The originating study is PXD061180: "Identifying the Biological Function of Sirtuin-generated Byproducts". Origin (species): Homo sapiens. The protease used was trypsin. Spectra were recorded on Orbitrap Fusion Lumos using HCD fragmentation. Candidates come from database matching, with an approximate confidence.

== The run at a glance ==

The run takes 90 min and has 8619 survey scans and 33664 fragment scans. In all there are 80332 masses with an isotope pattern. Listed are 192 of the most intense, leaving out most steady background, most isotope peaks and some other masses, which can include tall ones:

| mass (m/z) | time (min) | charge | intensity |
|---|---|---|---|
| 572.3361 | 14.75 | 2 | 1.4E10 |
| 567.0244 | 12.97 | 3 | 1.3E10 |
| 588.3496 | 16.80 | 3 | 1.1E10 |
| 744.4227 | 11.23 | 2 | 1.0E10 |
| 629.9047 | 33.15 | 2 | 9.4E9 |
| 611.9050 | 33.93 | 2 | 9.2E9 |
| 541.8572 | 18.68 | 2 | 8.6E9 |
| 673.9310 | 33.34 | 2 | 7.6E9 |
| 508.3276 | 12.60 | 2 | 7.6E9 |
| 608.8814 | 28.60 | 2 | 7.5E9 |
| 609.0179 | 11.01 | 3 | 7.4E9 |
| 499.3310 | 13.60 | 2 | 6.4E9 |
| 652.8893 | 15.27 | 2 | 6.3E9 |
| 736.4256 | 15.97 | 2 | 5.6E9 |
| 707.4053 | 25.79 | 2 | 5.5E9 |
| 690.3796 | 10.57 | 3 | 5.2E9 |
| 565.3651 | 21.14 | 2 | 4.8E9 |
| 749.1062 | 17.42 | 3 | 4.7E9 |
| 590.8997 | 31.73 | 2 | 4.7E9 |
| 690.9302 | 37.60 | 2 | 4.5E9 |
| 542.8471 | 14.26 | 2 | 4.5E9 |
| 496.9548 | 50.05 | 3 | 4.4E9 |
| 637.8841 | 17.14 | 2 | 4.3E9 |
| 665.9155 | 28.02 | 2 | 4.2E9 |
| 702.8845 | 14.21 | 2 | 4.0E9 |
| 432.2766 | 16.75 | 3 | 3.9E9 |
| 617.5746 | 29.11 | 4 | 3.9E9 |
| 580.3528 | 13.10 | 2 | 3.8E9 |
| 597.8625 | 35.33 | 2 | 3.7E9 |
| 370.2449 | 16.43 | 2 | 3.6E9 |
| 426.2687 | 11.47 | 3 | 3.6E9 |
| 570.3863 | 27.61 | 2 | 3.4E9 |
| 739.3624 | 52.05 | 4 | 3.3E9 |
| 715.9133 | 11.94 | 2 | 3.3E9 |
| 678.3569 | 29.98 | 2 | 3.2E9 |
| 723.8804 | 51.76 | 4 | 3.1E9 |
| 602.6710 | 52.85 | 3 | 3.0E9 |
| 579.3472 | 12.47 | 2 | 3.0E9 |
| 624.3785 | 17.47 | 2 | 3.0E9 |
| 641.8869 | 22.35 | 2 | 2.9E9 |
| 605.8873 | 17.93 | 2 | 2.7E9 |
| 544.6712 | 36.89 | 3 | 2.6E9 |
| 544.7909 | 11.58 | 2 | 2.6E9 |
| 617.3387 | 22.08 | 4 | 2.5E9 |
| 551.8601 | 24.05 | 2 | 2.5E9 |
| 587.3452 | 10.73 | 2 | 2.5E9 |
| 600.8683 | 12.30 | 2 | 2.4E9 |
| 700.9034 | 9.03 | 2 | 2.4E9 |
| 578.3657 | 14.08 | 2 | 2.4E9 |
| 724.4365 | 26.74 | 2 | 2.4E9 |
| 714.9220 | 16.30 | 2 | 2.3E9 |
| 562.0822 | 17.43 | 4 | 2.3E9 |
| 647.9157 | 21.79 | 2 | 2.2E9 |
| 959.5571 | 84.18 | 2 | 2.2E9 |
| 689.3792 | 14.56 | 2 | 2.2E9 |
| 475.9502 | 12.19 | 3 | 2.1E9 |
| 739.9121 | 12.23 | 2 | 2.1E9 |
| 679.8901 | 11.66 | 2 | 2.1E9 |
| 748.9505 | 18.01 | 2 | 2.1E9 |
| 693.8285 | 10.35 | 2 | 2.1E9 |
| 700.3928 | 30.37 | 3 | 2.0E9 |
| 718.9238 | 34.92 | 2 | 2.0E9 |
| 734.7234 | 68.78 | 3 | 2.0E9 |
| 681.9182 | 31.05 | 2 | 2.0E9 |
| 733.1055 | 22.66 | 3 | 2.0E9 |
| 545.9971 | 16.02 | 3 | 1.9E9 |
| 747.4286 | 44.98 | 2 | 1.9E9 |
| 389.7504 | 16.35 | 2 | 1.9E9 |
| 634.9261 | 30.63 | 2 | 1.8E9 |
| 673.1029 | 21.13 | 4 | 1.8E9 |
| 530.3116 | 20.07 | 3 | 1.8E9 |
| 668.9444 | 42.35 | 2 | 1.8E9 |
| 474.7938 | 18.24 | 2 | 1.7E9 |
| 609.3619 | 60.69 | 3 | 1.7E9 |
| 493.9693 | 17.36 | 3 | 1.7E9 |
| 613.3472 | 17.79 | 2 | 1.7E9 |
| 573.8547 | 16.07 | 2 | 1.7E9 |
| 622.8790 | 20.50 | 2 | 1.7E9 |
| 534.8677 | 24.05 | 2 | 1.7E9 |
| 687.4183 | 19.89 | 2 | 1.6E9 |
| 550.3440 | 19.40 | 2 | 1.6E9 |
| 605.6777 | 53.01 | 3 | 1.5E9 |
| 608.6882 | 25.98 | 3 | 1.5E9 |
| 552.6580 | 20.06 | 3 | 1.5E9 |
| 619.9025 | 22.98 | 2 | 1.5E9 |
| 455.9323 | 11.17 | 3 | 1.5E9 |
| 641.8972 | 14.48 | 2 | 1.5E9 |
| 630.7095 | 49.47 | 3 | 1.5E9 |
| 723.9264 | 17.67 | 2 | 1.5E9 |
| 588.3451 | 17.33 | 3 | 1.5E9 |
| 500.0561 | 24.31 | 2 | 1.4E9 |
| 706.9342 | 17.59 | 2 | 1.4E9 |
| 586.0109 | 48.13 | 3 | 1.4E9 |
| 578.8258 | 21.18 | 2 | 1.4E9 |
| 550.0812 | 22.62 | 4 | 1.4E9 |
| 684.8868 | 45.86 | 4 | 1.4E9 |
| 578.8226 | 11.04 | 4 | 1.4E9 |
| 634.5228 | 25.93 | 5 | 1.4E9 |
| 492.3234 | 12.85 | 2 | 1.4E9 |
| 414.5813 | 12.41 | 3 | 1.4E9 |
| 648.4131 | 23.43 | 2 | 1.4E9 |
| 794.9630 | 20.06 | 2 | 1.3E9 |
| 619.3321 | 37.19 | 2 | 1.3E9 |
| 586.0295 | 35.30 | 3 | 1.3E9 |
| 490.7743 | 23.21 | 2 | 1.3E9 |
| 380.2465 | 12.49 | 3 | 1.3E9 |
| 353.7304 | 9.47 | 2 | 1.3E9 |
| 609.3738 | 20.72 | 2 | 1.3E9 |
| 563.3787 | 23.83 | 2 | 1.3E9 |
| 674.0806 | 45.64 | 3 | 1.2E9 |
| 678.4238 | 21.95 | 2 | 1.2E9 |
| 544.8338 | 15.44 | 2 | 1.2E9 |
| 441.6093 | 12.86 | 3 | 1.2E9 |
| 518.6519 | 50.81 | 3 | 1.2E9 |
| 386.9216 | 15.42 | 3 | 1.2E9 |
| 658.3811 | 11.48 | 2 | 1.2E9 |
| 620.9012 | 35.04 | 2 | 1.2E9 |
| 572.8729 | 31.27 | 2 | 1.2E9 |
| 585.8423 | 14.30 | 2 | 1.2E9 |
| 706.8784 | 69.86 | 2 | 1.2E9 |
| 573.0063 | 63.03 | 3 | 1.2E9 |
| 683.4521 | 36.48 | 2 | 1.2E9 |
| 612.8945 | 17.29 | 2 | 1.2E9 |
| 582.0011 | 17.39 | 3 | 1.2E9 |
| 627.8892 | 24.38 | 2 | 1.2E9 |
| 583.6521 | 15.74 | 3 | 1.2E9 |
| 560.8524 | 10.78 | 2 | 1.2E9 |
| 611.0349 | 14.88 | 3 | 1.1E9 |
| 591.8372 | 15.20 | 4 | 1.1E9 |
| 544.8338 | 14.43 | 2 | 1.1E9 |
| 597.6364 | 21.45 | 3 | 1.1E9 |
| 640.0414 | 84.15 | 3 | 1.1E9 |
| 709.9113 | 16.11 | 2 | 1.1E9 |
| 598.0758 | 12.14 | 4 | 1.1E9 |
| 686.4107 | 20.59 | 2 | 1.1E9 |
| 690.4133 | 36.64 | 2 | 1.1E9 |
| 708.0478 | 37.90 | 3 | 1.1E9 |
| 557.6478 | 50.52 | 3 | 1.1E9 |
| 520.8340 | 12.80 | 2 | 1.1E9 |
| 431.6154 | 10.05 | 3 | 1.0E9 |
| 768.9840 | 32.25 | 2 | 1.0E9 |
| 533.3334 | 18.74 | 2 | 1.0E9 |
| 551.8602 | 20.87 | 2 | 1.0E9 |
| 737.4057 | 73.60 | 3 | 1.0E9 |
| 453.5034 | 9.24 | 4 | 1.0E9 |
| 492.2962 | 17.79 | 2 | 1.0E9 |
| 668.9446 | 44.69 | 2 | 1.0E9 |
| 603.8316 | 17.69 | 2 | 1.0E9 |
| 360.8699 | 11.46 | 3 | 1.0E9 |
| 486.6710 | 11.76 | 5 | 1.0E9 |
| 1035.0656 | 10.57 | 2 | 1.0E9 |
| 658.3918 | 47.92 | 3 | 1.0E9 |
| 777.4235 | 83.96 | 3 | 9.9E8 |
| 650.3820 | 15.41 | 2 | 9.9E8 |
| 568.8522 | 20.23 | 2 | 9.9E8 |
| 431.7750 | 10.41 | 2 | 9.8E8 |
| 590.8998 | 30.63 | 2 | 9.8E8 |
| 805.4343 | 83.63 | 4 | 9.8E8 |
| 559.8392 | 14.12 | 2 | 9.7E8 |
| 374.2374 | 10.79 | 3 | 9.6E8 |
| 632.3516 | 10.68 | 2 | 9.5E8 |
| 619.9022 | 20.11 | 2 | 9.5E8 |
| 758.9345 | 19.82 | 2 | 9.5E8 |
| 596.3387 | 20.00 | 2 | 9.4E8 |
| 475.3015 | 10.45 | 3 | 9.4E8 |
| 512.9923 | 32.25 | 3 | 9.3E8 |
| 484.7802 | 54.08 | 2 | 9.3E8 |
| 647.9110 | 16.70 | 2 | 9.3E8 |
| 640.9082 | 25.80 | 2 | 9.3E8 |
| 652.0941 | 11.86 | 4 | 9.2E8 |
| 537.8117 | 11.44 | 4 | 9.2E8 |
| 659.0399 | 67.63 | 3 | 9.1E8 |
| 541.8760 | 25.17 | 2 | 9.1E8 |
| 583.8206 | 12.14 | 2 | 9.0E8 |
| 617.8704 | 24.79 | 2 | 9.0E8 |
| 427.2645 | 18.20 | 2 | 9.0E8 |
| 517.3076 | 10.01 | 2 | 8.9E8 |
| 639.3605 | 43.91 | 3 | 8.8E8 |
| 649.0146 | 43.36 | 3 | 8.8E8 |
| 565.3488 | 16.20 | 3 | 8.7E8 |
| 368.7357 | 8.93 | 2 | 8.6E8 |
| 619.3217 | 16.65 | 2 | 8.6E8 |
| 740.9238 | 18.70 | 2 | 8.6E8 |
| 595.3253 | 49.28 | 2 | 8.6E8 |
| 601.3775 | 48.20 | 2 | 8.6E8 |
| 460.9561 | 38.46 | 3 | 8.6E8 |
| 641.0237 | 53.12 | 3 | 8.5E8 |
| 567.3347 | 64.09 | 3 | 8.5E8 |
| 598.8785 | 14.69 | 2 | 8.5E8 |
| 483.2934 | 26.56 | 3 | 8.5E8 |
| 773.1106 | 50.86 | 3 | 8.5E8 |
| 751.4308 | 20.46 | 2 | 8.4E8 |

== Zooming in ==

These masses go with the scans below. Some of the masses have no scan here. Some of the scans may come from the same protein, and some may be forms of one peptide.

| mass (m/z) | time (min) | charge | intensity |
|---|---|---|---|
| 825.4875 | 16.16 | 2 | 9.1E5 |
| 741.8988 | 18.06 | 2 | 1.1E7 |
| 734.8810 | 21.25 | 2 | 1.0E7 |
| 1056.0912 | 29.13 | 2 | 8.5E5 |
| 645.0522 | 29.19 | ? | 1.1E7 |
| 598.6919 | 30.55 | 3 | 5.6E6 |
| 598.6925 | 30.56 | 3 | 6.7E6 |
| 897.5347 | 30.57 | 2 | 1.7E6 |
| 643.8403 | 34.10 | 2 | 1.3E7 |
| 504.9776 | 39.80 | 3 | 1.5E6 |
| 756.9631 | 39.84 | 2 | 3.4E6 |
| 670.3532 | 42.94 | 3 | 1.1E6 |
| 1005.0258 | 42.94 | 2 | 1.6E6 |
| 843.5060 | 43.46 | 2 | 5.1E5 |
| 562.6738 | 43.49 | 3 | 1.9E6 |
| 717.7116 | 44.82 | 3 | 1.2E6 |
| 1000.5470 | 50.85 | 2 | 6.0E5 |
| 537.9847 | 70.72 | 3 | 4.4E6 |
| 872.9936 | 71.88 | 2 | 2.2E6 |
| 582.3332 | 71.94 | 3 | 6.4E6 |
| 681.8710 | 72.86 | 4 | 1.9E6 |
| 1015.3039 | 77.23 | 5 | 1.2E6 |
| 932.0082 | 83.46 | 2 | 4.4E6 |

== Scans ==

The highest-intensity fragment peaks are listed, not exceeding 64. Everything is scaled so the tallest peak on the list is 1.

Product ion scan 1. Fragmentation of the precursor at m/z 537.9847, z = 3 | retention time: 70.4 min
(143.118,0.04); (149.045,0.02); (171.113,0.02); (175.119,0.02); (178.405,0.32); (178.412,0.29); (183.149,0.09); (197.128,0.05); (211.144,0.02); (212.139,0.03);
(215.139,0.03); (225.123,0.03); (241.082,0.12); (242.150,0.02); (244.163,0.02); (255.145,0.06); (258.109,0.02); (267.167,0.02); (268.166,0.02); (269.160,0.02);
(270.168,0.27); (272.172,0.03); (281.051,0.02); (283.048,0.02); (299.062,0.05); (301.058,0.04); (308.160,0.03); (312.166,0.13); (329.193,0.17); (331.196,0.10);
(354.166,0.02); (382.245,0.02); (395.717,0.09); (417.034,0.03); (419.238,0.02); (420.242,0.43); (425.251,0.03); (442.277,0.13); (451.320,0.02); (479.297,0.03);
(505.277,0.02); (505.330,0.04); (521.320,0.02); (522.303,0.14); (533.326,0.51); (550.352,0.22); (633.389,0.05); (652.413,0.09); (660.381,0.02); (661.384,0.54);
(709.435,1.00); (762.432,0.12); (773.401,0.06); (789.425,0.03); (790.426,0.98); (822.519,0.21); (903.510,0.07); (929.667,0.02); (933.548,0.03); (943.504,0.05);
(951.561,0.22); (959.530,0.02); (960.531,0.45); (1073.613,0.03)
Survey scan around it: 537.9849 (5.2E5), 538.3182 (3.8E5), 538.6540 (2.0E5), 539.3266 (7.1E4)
Marked peaks: 175.119 = y(1) +R, 272.172 = y(2) +P, 329.193 = y(3) +G, 442.277 = y(4) +L, 270.168 = y(5)²⁺ +P, 652.413 = y(6) +I, 709.435 = y(7) +G, 822.519 = y(8) +I, 951.561 = y(9) +E, 420.242 = b(1) +[TMTpro]-D, 533.326 = b(2) +L, 661.384 = b(3) +Q, 790.426 = b(4) +E, 903.510 = b(5) +I, 960.531 = b(6) +G, 1073.613 = b(7) +I, 255.145 = y(2)-NH3, 312.166 = y(3)-NH3, 425.251 = y(4)-NH3, 522.303 = y(5)-NH3, 933.548 = y(9)-H2O, 773.401 = b(4)-NH3, 943.504 = b(6)-NH3, 505.330 = a(2), 633.389 = a(3), 762.432 = a(4), 143.118 = internal-IG-CO, 171.113 = internal-IG, 183.149 = internal-IP-CO, 211.144 = internal-IP, 242.150 = internal-LQ, 258.109 = internal-QE, 268.166 = internal-GIP
Putative peptide: [TMTpro]-DLQEIGIPLGPR
Estimated confidence: secure, 99%

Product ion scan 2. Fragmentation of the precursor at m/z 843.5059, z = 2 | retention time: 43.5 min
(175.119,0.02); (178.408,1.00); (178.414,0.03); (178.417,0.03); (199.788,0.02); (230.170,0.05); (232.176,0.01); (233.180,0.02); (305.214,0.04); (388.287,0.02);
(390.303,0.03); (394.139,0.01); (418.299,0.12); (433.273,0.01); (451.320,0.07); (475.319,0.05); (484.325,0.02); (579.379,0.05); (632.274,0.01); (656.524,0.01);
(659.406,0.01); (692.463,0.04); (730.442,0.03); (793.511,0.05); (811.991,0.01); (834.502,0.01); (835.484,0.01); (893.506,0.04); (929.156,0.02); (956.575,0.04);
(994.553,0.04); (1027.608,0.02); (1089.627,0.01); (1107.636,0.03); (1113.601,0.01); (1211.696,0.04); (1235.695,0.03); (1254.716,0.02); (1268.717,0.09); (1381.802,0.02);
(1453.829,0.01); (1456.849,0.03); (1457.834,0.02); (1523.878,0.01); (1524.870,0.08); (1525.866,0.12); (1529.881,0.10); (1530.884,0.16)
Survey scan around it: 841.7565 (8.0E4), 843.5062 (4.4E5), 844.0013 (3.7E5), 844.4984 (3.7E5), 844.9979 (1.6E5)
Marked peaks: 451.320 = y(1) +K[TMTpro], 579.379 = y(2) +Q, 692.463 = y(3) +L, 793.511 = y(4) +T, 956.575 = y(5) +Y, 1027.608 = y(6) +A, 1211.696 = y(8) +PS, 1268.717 = y(9) +G, 418.299 = b(1) +[TMTpro]-L, 475.319 = b(2) +G, 659.406 = b(4) +PS, 730.442 = b(5) +A, 893.506 = b(6) +Y, 994.553 = b(7) +T, 1107.636 = b(8) +L, 1235.695 = b(9) +Q, 1089.627 = b(8)-H2O, 390.303 = a(1), 834.502 = prec-H2O²⁺, 305.214 = tag ion
Putative peptide: [TMTpro]-LGPSAYTLQK[TMTpro]
Estimated confidence: secure, 99%

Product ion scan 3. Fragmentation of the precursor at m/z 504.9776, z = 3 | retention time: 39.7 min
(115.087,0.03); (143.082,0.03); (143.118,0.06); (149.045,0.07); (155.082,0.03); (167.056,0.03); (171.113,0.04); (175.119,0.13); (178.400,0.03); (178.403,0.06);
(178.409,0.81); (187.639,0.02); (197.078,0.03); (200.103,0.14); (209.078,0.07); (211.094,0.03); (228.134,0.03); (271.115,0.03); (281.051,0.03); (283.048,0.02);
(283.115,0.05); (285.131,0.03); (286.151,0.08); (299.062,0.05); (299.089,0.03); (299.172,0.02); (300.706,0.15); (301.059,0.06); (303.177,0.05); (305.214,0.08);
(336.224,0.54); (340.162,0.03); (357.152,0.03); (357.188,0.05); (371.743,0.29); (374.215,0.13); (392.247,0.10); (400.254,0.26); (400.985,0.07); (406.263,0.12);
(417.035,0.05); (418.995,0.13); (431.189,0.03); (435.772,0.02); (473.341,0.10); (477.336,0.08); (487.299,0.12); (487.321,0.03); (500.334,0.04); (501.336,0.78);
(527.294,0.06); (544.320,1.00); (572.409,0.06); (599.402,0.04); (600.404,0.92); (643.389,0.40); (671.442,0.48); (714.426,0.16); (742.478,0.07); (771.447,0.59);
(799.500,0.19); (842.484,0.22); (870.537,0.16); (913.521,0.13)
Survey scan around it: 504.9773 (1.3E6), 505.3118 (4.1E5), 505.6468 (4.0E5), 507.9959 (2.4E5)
Marked peaks: 175.119 = y(1) +R, 303.177 = y(2) +Q, 374.215 = y(3) +A, 487.299 = y(4) +L, 544.320 = y(5) +G, 643.389 = y(6) +V, 714.426 = y(7) +A, 771.447 = y(8) +G, 842.484 = y(9) +A, 913.521 = y(10) +A, 501.336 = b(2) +[TMTpro]-PV, 600.404 = b(3) +V, 671.442 = b(4) +A, 742.478 = b(5) +A, 799.500 = b(6) +G, 870.537 = b(7) +A, 286.151 = y(2)-NH3, 357.188 = y(3)-NH3, 527.294 = y(5)-NH3, 473.341 = a(2), 572.409 = a(3), 115.087 = internal-AA-CO, 143.082 = internal-AA, 143.118 = internal-VA-CO, 171.113 = internal-VA, 200.103 = internal-AQ, 228.134 = internal-GAV, 299.172 = internal-VAAG, 305.214 = tag ion
Putative peptide: [TMTpro]-PVVAAGAVGLAQR
Estimated confidence: secure, 99%

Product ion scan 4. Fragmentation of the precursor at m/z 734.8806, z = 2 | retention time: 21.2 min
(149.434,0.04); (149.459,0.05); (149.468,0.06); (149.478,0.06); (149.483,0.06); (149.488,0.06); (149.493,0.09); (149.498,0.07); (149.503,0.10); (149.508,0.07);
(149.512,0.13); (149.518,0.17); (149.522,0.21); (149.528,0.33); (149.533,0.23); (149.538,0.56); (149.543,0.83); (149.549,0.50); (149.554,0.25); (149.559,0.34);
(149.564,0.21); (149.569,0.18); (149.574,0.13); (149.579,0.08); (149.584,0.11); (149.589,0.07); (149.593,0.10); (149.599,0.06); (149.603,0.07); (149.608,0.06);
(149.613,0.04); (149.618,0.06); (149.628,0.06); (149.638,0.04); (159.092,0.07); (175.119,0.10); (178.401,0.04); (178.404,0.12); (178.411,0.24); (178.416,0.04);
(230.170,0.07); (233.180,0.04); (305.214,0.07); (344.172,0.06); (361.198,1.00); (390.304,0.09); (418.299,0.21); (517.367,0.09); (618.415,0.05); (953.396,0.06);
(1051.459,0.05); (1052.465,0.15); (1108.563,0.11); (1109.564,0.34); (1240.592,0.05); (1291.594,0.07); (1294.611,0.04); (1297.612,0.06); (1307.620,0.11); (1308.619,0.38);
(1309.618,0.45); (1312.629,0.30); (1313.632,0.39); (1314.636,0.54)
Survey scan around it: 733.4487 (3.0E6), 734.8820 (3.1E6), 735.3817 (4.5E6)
Marked peaks: 175.119 = y(1) +R, 361.198 = y(2) +W, 1051.459 = y(8), 418.299 = b(1) +[TMTpro]-I, 517.367 = b(2) +V, 618.415 = b(3) +T, 1108.563 = b(7), 344.172 = y(2)-NH3, 390.304 = a(1), 159.092 = imm W, 305.214 = tag ion
Putative peptide: [TMTpro]-IVTC[Carbamidomethyl]QSDWR
Estimated confidence: secure, 98%

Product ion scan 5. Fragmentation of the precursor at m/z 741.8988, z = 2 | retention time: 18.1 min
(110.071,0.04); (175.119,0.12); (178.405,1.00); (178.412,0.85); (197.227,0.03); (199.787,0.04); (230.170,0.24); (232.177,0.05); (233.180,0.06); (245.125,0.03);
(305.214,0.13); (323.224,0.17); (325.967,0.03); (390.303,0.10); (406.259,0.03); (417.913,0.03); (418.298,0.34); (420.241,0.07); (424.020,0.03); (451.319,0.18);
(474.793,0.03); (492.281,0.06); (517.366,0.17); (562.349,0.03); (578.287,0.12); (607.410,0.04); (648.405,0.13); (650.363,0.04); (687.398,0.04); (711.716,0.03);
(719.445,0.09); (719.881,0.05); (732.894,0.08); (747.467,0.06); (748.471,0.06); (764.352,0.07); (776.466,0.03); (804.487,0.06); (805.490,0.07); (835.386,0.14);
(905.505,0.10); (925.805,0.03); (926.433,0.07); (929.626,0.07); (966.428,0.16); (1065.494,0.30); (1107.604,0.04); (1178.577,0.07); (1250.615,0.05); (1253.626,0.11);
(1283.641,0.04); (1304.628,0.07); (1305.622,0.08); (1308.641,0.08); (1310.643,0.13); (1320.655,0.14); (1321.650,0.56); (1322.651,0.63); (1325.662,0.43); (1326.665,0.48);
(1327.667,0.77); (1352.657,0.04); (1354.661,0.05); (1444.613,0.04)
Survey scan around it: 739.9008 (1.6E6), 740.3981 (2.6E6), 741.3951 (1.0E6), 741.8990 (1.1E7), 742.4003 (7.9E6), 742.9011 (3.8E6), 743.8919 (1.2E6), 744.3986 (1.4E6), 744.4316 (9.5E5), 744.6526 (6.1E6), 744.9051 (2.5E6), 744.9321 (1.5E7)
Marked peaks: 175.119 = y(1) +R, 578.287 = y(5), 764.352 = y(7) +GE, 835.386 = y(8) +A, 966.428 = y(9) +M, 1065.494 = y(10) +V, 418.298 = b(1) +[TMTpro]-L, 517.366 = b(2) +V, 648.405 = b(3) +M, 719.445 = b(4) +A, 776.466 = b(5) +G, 905.505 = b(6) +E, 1107.604 = b(8) +TT, 245.125 = y(2)-NH3, 390.303 = a(1), 748.471 = a(5), 732.894 = prec-H2O²⁺, 305.214 = tag ion
Putative peptide: [TMTpro]-LVMAGETTNSR
Estimated confidence: secure, 99%

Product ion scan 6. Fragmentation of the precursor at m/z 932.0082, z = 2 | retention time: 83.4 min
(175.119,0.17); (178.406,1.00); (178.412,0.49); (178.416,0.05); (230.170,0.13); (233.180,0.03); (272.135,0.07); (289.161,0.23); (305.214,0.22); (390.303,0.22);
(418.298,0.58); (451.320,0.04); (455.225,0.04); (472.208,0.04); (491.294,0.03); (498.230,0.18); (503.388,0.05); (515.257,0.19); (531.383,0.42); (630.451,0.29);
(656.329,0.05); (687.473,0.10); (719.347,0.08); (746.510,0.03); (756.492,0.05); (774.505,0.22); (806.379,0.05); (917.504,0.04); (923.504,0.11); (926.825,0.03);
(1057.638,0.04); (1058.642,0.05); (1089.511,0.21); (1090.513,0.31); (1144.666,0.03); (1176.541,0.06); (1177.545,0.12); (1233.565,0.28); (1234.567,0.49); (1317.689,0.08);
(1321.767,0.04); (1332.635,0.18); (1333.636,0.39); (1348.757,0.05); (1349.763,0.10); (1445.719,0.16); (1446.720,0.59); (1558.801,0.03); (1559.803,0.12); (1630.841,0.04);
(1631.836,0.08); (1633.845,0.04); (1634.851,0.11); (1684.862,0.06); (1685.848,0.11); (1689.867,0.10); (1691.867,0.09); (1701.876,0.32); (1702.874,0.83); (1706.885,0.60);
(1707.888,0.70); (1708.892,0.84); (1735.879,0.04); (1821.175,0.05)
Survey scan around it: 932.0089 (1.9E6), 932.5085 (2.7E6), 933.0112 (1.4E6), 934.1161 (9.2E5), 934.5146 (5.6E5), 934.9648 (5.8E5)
Marked peaks: 175.119 = y(1) +R, 289.161 = y(2) +N, 515.257 = y(4) +PE, 719.347 = y(6) +GF, 806.379 = y(7) +S, 1089.511 = y(9) +PW, 1176.541 = y(10) +S, 1233.565 = y(11) +G, 1332.635 = y(12) +V, 1445.719 = y(13) +L, 418.298 = b(1) +[TMTpro]-L, 531.383 = b(2) +L, 630.451 = b(3) +V, 687.473 = b(4) +G, 774.505 = b(5) +S, 1057.638 = b(7) +PW, 1144.666 = b(8) +S, 1348.757 = b(10) +GF, 272.135 = y(2)-NH3, 498.230 = y(4)-NH3, 756.492 = b(5)-H2O, 390.303 = a(1), 503.388 = a(2), 746.510 = a(5), 305.214 = tag ion, 1058.642 = b(7) iso1
Putative peptide: [TMTpro]-LLVGSPWSGFPENR
Estimated confidence: secure, 99%

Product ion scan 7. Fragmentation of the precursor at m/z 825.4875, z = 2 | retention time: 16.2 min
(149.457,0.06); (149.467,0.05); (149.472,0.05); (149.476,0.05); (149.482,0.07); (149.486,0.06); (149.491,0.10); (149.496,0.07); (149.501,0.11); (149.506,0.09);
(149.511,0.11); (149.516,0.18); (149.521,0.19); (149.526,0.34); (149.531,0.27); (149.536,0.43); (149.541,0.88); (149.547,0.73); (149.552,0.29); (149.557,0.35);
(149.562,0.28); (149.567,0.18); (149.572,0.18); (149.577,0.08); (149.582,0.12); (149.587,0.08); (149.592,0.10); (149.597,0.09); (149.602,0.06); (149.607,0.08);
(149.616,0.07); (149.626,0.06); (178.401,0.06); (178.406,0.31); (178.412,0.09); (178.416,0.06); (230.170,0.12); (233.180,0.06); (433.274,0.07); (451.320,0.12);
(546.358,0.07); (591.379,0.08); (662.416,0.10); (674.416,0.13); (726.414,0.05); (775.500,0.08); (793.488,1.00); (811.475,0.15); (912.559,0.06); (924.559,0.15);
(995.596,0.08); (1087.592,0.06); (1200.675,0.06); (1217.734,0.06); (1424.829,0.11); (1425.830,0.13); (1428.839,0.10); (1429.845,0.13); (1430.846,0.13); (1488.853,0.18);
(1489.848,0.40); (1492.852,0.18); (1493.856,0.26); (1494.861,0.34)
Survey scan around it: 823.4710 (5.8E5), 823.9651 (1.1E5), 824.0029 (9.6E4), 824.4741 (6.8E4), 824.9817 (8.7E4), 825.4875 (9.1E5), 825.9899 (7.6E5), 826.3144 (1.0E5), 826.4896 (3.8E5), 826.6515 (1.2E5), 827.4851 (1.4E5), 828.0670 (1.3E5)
Marked peaks: 451.320 = y(1) +K[TMTpro], 726.414 = y(4) +AGM[Oxidation], 433.274 = b(2) +[TMTpro]-GA, 546.358 = b(3) +I, 674.416 = b(4) +Q, 811.475 = b(5) +H, 924.559 = b(6) +L, 995.596 = b(7) +A, 591.379 = y(3)-CH4SO, 662.416 = y(4)-CH4SO, 775.500 = y(5)-CH4SO, 912.559 = y(6)-CH4SO, 1087.592 = y(7)-NH3, 1200.675 = y(8)-NH3, 793.488 = prec-CH4SO²⁺
Putative peptide: [TMTpro]-GAIQHLAGM[Oxidation]K[TMTpro]
Estimated confidence: probable, 90%

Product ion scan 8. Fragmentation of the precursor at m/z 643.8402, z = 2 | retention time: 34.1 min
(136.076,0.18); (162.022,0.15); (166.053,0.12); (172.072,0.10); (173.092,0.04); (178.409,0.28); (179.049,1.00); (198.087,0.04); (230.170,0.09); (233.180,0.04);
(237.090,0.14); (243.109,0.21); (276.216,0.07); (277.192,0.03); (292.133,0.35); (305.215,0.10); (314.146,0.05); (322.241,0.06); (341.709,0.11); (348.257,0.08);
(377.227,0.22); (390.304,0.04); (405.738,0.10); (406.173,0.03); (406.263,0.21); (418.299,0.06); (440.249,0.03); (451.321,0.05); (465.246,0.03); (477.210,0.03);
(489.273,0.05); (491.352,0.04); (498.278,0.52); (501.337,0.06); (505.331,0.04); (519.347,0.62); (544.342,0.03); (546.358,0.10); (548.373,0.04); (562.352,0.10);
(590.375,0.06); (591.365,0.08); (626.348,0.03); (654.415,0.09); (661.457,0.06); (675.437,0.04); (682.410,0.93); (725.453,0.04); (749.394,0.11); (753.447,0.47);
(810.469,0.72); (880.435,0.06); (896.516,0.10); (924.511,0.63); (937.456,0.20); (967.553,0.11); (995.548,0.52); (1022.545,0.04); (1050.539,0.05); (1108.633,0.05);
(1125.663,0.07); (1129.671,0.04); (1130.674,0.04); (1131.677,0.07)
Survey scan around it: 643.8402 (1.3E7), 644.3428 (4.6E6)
Marked peaks: 179.049 = y(1) +C[Carbamidomethyl], 292.133 = y(2) +L, 477.210 = y(4) +NA, 406.263 = b(1) +[TMTpro]-T, 519.347 = b(2) +I, 682.410 = b(3) +Y, 753.447 = b(4) +A, 810.469 = b(5) +G, 924.511 = b(6) +N, 995.548 = b(7) +A, 1108.633 = b(8) +L, 501.337 = b(2)-H2O, 491.352 = a(2), 654.415 = a(3), 725.453 = a(4), 896.516 = a(6), 967.553 = a(7), 172.072 = internal-GN, 243.109 = internal-AGN, 314.146 = internal-AGNA, 406.173 = internal-YAGN, 136.076 = imm Y, 305.215 = tag ion
Putative peptide: [TMTpro]-TIYAGNALC[Carbamidomethyl]
Estimated confidence: secure, 99%

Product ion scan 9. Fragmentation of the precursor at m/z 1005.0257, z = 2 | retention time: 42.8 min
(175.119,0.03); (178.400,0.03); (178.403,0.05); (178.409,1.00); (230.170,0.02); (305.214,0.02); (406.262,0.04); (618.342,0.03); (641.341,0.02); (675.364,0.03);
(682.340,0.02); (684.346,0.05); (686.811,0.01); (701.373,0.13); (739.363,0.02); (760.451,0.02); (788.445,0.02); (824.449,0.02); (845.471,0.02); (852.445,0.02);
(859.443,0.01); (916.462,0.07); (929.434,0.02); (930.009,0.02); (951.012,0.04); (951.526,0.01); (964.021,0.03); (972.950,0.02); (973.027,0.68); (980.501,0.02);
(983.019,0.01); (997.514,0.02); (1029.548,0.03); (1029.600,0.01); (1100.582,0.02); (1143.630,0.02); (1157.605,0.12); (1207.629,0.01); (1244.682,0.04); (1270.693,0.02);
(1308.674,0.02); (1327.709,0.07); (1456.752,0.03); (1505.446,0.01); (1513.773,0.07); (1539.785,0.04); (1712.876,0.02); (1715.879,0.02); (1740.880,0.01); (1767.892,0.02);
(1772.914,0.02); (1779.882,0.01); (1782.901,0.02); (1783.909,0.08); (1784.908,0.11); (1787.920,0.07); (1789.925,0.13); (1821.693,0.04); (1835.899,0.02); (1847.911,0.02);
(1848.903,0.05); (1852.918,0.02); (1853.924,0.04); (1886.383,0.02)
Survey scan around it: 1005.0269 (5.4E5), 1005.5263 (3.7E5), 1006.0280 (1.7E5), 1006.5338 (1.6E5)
Marked peaks: 175.119 = y(1) +R, 701.373 = y(6), 859.443 = y(8) +GT, 916.462 = y(9) +G, 1029.548 = y(10) +I, 1100.582 = y(11) +A, 1157.605 = y(12) +G, 1270.693 = y(13) +I, 1327.709 = y(14) +G, 1456.752 = y(15) +E, 406.262 = b(1) +[TMTpro]-T, 682.340 = b(3) +M[Oxidation]E, 739.363 = b(4) +G, 852.445 = b(5) +I, 980.501 = b(7) +GA, 1207.629 = b(10) +IGG, 1308.674 = b(11) +T, 684.346 = y(6)-NH3, 1539.785 = y(16)-CH4SO, 618.342 = b(3)-CH4SO, 675.364 = b(4)-CH4SO, 788.445 = b(5)-CH4SO, 845.471 = b(6)-CH4SO, 1143.630 = b(10)-CH4SO, 1244.682 = b(11)-CH4SO, 824.449 = a(5), 973.027 = prec-CH4SO²⁺, 305.214 = tag ion
Putative peptide: [TMTpro]-TM[Oxidation]EGIGAIGGTPPAFNR
Estimated confidence: secure, 99%

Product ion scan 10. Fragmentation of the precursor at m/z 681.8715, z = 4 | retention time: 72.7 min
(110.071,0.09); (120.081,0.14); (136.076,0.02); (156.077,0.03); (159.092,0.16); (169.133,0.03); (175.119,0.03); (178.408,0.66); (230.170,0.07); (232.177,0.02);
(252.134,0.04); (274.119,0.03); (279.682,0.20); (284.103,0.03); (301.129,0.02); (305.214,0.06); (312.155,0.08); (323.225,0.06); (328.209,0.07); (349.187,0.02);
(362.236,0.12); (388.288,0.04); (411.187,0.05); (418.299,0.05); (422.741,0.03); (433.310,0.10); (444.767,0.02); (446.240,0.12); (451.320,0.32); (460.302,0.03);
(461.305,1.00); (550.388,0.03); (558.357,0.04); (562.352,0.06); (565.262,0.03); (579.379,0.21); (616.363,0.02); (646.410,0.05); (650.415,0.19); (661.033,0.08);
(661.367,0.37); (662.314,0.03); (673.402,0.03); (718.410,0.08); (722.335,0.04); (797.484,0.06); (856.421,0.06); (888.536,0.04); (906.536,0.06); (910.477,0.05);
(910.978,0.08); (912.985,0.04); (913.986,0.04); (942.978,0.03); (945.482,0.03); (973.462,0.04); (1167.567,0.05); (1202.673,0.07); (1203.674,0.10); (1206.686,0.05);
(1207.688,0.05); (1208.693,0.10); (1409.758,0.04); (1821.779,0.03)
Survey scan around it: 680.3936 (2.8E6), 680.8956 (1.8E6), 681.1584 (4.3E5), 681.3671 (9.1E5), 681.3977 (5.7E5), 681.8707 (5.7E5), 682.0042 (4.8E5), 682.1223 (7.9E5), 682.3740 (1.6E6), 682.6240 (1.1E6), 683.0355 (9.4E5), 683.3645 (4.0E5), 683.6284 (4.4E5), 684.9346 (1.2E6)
Marked peaks: 451.320 = y(1) +K[TMTpro], 579.379 = y(2) +Q, 650.415 = y(3) +A, 797.484 = y(4) +F, 362.236 = b(1) +[TMTpro]-G, 461.305 = b(2) +V, 558.357 = b(3) +P, 906.536 = b(7), 562.352 = y(2)-NH3, 433.310 = a(2), 252.134 = internal-PPG, 301.129 = internal-WN, 312.155 = internal-PVD, 349.187 = internal-PPPG, 411.187 = internal-PPSE, 446.240 = internal-PPPPG, 565.262 = internal-PGPPSE, 120.081 = imm F, 159.092 = imm W, 305.214 = tag ion
Putative peptide: [TMTpro]-GVPPPPGPPSEPVDWNFAQK[TMTpro]
Estimated confidence: probable, 90%

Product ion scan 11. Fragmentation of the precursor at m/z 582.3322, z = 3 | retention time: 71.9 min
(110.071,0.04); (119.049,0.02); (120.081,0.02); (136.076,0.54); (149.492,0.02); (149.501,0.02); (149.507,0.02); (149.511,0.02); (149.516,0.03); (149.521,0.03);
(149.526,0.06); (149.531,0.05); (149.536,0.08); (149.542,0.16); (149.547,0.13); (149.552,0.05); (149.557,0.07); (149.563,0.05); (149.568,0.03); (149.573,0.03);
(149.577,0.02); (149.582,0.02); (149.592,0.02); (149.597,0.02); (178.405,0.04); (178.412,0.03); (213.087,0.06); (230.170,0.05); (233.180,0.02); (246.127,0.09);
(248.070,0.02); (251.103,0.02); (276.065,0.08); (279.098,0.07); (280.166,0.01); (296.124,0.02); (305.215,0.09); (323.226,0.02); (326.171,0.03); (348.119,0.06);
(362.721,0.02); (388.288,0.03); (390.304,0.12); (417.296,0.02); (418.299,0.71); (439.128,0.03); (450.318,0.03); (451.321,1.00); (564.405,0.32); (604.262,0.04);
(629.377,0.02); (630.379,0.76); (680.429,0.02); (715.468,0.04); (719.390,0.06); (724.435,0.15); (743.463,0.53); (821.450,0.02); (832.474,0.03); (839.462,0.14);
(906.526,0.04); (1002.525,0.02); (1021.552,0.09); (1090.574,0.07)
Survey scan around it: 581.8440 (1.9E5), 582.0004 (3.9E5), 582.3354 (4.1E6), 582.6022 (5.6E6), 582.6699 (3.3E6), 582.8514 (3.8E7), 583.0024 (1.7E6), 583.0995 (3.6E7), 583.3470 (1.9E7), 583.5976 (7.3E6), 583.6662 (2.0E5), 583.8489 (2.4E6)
Marked peaks: 451.321 = y(1) +K[TMTpro], 564.405 = y(2) +I, 724.435 = y(3) +C[Carbamidomethyl], 362.721 = y(3)²⁺, 839.462 = y(4) +D, 1002.525 = y(5) +Y, 418.299 = b(1) +[TMTpro]-I, 630.379 = b(3) +PD, 743.463 = b(4) +I, 906.526 = b(5) +Y, 1021.552 = b(6) +D, 821.450 = y(4)-H2O, 390.304 = a(1), 715.468 = a(4), 213.087 = internal-PD, 248.070 = internal-DC[Carbamidomethyl]-CO, 251.103 = internal-YD-CO, 276.065 = internal-DC[Carbamidomethyl], 279.098 = internal-YD, 326.171 = internal-PDI, 439.128 = internal-YDC[Carbamidomethyl], 604.262 = internal-PDIYD, 136.076 = imm Y, 305.215 = tag ion
Putative peptide: [TMTpro]-IPDIYDC[Carbamidomethyl]IK[TMTpro]
Estimated confidence: secure, 99%

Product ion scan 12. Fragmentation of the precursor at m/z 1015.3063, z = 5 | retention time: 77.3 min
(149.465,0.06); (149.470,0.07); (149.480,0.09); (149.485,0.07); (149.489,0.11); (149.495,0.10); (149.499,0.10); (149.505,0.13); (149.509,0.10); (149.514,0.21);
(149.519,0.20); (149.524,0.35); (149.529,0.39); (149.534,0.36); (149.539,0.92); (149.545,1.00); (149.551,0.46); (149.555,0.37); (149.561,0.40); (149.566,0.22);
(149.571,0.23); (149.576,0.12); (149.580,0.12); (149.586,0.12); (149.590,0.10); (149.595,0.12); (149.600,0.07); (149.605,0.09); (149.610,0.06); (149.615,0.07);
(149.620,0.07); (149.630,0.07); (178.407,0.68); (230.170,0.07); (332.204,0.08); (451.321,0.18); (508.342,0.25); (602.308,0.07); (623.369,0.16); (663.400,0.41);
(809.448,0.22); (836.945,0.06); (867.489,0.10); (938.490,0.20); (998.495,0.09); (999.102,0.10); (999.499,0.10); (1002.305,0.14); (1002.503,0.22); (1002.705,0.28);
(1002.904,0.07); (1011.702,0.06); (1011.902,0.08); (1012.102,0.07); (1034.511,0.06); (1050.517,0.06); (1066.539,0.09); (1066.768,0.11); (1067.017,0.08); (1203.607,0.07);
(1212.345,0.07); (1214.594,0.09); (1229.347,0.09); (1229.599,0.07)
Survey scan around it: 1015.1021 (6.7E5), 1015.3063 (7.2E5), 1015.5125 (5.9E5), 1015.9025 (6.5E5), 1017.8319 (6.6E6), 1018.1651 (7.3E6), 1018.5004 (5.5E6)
Marked peaks: -
Putative peptide: unknown

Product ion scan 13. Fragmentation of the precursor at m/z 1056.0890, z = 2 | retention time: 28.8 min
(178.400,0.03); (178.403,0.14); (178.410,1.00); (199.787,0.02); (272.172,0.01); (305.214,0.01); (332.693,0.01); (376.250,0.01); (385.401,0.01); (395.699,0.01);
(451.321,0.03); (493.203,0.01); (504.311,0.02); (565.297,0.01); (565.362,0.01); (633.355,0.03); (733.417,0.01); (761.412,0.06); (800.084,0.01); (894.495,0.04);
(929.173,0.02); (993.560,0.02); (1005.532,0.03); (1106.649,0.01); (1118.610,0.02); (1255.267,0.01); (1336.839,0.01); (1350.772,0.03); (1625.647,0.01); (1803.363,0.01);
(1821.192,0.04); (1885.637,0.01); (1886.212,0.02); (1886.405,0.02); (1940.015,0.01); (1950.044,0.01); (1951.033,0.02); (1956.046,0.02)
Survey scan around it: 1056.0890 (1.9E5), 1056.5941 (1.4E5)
Marked peaks: 451.321 = y(1) +K[TMTpro], 565.362 = y(2) +N, 894.495 = y(5) +SNQ, 993.560 = y(6) +V, 1106.649 = y(7) +I, 1350.772 = y(9) +PF, 376.250 = b(1) +[TMTpro]-A, 504.311 = b(2) +Q, 633.355 = b(3) +E, 761.412 = b(4) +Q, 1005.532 = b(6) +PF, 1118.610 = b(7) +I, 733.417 = a(4), 305.214 = tag ion
Putative peptide: [TMTpro]-AQEQPFIVSNQNK[TMTpro]
Estimated confidence: secure, 99%

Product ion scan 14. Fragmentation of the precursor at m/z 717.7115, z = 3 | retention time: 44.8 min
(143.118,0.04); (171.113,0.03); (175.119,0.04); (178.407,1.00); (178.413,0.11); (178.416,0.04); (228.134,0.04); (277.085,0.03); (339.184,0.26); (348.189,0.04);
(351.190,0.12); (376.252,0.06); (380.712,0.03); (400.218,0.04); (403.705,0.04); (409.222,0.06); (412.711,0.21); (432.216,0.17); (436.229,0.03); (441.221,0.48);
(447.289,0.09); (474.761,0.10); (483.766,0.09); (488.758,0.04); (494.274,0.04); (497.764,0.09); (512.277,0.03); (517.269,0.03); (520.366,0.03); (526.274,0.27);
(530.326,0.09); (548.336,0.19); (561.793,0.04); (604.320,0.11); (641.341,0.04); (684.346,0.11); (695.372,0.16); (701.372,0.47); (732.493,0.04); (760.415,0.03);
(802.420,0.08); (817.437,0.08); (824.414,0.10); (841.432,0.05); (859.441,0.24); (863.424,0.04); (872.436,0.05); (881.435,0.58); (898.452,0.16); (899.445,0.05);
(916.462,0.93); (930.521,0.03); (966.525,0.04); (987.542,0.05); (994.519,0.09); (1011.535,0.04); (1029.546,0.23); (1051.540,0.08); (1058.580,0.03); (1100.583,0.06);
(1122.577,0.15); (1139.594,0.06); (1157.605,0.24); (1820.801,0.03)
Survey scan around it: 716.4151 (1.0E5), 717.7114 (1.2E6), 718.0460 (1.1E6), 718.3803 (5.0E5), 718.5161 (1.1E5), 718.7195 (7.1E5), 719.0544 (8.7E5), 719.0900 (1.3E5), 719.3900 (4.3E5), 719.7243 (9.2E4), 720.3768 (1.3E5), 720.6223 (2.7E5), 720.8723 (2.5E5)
Compared with scan 9, the neutral mass is about 142.08 Da heavier. The peaks in common include scan 9's y(1), y(6), y(8), y(9), y(10), y(11) and y(12). Shifted by that mass: scan 9's b(1) to 548.336 (b(3) here), b(3) to 824.414 (b(5) here), b(4) to 881.435 (b(6) here), b(5) to 994.519 (b(7) here), b(7) to 1122.577 (b(9) here).
Marked peaks: 175.119 = y(1) +R, 436.229 = y(3) +FN, 604.320 = y(5) +PA, 701.372 = y(6) +P, 351.190 = y(6)²⁺, 802.420 = y(7) +T, 859.441 = y(8) +G, 916.462 = y(9) +G, 1029.546 = y(10) +I, 1100.583 = y(11) +A, 1157.605 = y(12) +G, 376.252 = b(1) +[TMTpro]-A, 447.289 = b(2) +A, 548.336 = b(3) +T, 695.372 = b(4) +M[Oxidation], 824.414 = b(5) +E, 881.435 = b(6) +G, 994.519 = b(7) +I, 1051.540 = b(8) +G, 1122.577 = b(9) +A, 684.346 = y(6)-NH3, 841.432 = y(8)-H2O, 898.452 = y(9)-H2O, 1011.535 = y(10)-H2O, 1139.594 = y(12)-H2O, 530.326 = b(3)-H2O, 760.415 = b(5)-CH4SO, 817.437 = b(6)-CH4SO, 863.424 = b(6)-H2O, 930.521 = b(7)-CH4SO, 987.542 = b(8)-CH4SO, 1058.580 = b(9)-CH4SO, 966.525 = a(7), 143.118 = internal-GI-CO, 171.113 = internal-GI, 228.134 = internal-GIG, 277.085 = internal-M[Oxidation]E
Putative peptide: [TMTpro]-AATM[Oxidation]EGIGAIGGTPPAFNR
Estimated confidence: secure, 99%

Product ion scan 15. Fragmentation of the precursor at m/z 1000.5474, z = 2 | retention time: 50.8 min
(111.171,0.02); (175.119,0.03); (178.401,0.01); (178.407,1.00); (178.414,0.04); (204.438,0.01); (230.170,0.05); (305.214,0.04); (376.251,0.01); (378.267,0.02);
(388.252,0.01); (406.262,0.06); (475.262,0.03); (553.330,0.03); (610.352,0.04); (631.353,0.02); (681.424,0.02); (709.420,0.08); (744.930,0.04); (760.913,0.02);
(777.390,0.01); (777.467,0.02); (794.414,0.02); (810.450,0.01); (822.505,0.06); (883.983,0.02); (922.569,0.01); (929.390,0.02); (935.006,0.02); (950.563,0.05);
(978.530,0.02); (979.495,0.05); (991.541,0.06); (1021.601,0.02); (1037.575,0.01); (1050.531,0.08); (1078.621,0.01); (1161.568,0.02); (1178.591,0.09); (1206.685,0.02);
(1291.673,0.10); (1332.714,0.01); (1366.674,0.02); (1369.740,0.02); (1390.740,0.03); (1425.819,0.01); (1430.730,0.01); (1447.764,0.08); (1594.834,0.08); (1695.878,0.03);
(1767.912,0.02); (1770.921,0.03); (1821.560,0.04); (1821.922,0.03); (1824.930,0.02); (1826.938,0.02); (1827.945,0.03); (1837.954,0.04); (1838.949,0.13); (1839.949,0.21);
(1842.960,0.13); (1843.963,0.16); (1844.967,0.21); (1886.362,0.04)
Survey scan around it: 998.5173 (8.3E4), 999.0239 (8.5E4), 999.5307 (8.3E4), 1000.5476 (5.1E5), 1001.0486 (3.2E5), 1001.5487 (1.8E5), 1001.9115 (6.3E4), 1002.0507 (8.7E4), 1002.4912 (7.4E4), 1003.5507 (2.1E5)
Marked peaks: 175.119 = y(1) +R, 475.262 = y(4) +AQT, 631.353 = y(6) +GV, 794.414 = y(7) +Y, 979.495 = y(9) +GQ, 1050.531 = y(10) +A, 1178.591 = y(11) +Q, 1291.673 = y(12) +L, 1390.740 = y(13) +V, 1447.764 = y(14) +G, 1594.834 = y(15) +F, 406.262 = b(1) +[TMTpro]-T, 553.330 = b(2) +F, 610.352 = b(3) +G, 709.420 = b(4) +V, 822.505 = b(5) +L, 950.563 = b(6) +Q, 1021.601 = b(7) +A, 1078.621 = b(8) +G, 1206.685 = b(9) +Q, 1369.740 = b(10) +Y, 777.390 = y(7)-NH3, 1161.568 = y(11)-NH3, 1430.730 = y(14)-NH3, 378.267 = a(1), 681.424 = a(4), 922.569 = a(6), 991.541 = prec-H2O²⁺, 305.214 = tag ion
Putative peptide: [TMTpro]-TFGVLQAGQYGVAQTR
Estimated confidence: secure, 99%

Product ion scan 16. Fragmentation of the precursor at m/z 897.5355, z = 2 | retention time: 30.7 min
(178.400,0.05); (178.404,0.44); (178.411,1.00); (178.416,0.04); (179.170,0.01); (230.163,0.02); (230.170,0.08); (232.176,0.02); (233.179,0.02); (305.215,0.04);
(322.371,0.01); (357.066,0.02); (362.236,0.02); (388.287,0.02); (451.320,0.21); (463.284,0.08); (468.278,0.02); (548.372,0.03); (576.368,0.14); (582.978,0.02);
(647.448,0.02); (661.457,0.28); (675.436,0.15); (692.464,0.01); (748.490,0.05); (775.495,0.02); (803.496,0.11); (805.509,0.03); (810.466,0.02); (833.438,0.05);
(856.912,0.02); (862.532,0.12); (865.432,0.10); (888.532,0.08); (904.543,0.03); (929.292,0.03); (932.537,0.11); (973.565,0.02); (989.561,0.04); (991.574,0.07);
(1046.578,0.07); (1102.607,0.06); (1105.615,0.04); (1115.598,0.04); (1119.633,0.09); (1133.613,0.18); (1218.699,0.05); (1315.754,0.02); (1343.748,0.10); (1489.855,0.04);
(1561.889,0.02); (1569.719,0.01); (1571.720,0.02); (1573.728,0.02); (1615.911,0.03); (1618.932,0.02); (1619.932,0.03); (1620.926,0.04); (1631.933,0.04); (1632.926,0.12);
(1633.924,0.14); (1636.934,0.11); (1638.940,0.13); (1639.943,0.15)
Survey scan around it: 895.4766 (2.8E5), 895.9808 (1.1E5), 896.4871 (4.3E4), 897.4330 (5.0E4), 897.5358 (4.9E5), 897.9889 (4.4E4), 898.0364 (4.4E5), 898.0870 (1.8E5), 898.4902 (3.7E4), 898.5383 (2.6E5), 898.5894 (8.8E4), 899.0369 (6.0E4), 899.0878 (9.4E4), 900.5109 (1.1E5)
Marked peaks: 451.320 = y(1) +K[TMTpro], 661.457 = y(3) +PI, 748.490 = y(4) +S, 805.509 = y(5) +G, 862.532 = y(6) +G, 991.574 = y(7) +E, 1119.633 = y(8) +Q, 1218.699 = y(9) +V, 362.236 = b(1) +[TMTpro]-G, 463.284 = b(2) +T, 576.368 = b(3) +L, 675.436 = b(4) +V, 803.496 = b(5) +Q, 932.537 = b(6) +E, 989.561 = b(7) +G, 1046.578 = b(8) +G, 1133.613 = b(9) +S, 1343.748 = b(11) +PI, 973.565 = y(7)-H2O, 1102.607 = y(8)-NH3, 1115.598 = b(9)-H2O, 548.372 = a(3), 775.495 = a(5), 904.543 = a(6), 1105.615 = a(9), 1315.754 = a(11), 888.532 = prec-H2O²⁺, 305.215 = tag ion
Putative peptide: [TMTpro]-GTLVQEGGSPIK[TMTpro]
Estimated confidence: secure, 99%

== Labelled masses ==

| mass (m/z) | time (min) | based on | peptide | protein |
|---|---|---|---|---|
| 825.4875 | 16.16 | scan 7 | [TMTpro]-GAIQHLAGM[Oxidation]K[TMTpro] | ETFA |
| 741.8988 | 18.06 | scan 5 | [TMTpro]-LVMAGETTNSR | DNMT1 |
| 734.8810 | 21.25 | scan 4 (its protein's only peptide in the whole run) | [TMTpro]-IVTC[Carbamidomethyl]QSDWR | TMEM87A (rests on one peptide) |
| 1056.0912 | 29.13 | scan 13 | [TMTpro]-AQEQPFIVSNQNK[TMTpro] | ITGA2 |
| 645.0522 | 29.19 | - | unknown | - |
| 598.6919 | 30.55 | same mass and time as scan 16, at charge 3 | [TMTpro]-GTLVQEGGSPIK[TMTpro] | OXCT1 |
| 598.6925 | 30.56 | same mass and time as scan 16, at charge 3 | [TMTpro]-GTLVQEGGSPIK[TMTpro] | OXCT1 |
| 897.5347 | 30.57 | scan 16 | [TMTpro]-GTLVQEGGSPIK[TMTpro] | OXCT1 |
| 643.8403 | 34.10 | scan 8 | [TMTpro]-TIYAGNALC[Carbamidomethyl] | ETFA |
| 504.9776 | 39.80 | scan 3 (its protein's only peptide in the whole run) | [TMTpro]-PVVAAGAVGLAQR | ACADM (rests on one peptide) |
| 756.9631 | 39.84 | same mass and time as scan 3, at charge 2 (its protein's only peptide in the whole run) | [TMTpro]-PVVAAGAVGLAQR | ACADM (rests on one peptide) |
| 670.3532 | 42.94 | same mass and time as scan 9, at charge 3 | [TMTpro]-TM[Oxidation]EGIGAIGGTPPAFNR | NONO |
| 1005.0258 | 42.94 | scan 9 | [TMTpro]-TM[Oxidation]EGIGAIGGTPPAFNR | NONO |
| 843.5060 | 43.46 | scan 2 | [TMTpro]-LGPSAYTLQK[TMTpro] | TRMU |
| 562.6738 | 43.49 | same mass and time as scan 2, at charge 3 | [TMTpro]-LGPSAYTLQK[TMTpro] | TRMU |
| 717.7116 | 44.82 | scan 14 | [TMTpro]-AATM[Oxidation]EGIGAIGGTPPAFNR | NONO |
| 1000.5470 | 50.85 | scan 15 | [TMTpro]-TFGVLQAGQYGVAQTR | DNMT1 |
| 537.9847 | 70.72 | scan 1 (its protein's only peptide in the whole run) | [TMTpro]-DLQEIGIPLGPR | DDHD2 (rests on one peptide) |
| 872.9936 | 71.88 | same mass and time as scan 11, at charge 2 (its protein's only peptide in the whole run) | [TMTpro]-IPDIYDC[Carbamidomethyl]IK[TMTpro] | PPIP5K2 (rests on one peptide) |
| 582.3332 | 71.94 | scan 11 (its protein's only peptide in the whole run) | [TMTpro]-IPDIYDC[Carbamidomethyl]IK[TMTpro] | PPIP5K2 (rests on one peptide) |
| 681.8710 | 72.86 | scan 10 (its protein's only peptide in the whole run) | [TMTpro]-GVPPPPGPPSEPVDWNFAQK[TMTpro] | KIF1C (rests on one peptide) |
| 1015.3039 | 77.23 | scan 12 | unknown | - |
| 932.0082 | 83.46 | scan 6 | [TMTpro]-LLVGSPWSGFPENR | ITGA2 |

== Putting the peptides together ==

- Scans 5 and 15: 2 peptides of DNA (cytosine-5)-methyltransferase 1 (DNMT1, P26358). These scans cover residues 1197-1207 and 1295-1310 of its 1616 residues.
- Scans 6 and 13: 2 peptides of Integrin alpha-2 (ITGA2, P17301). These scans cover residues 63-76 and 809-821 of its 1181 residues.
- Scans 7 and 8: 2 peptides of Electron transfer flavoprotein subunit alpha, mitochondrial (ETFA, P13804). These scans cover residues 147-155 and 282-291 of its 333 residues.
- Scans 9 and 14: 2 peptides of Non-POU domain-containing octamer-binding protein (NONO, Q15233). These scans cover residues 438-456 of its 471 residues.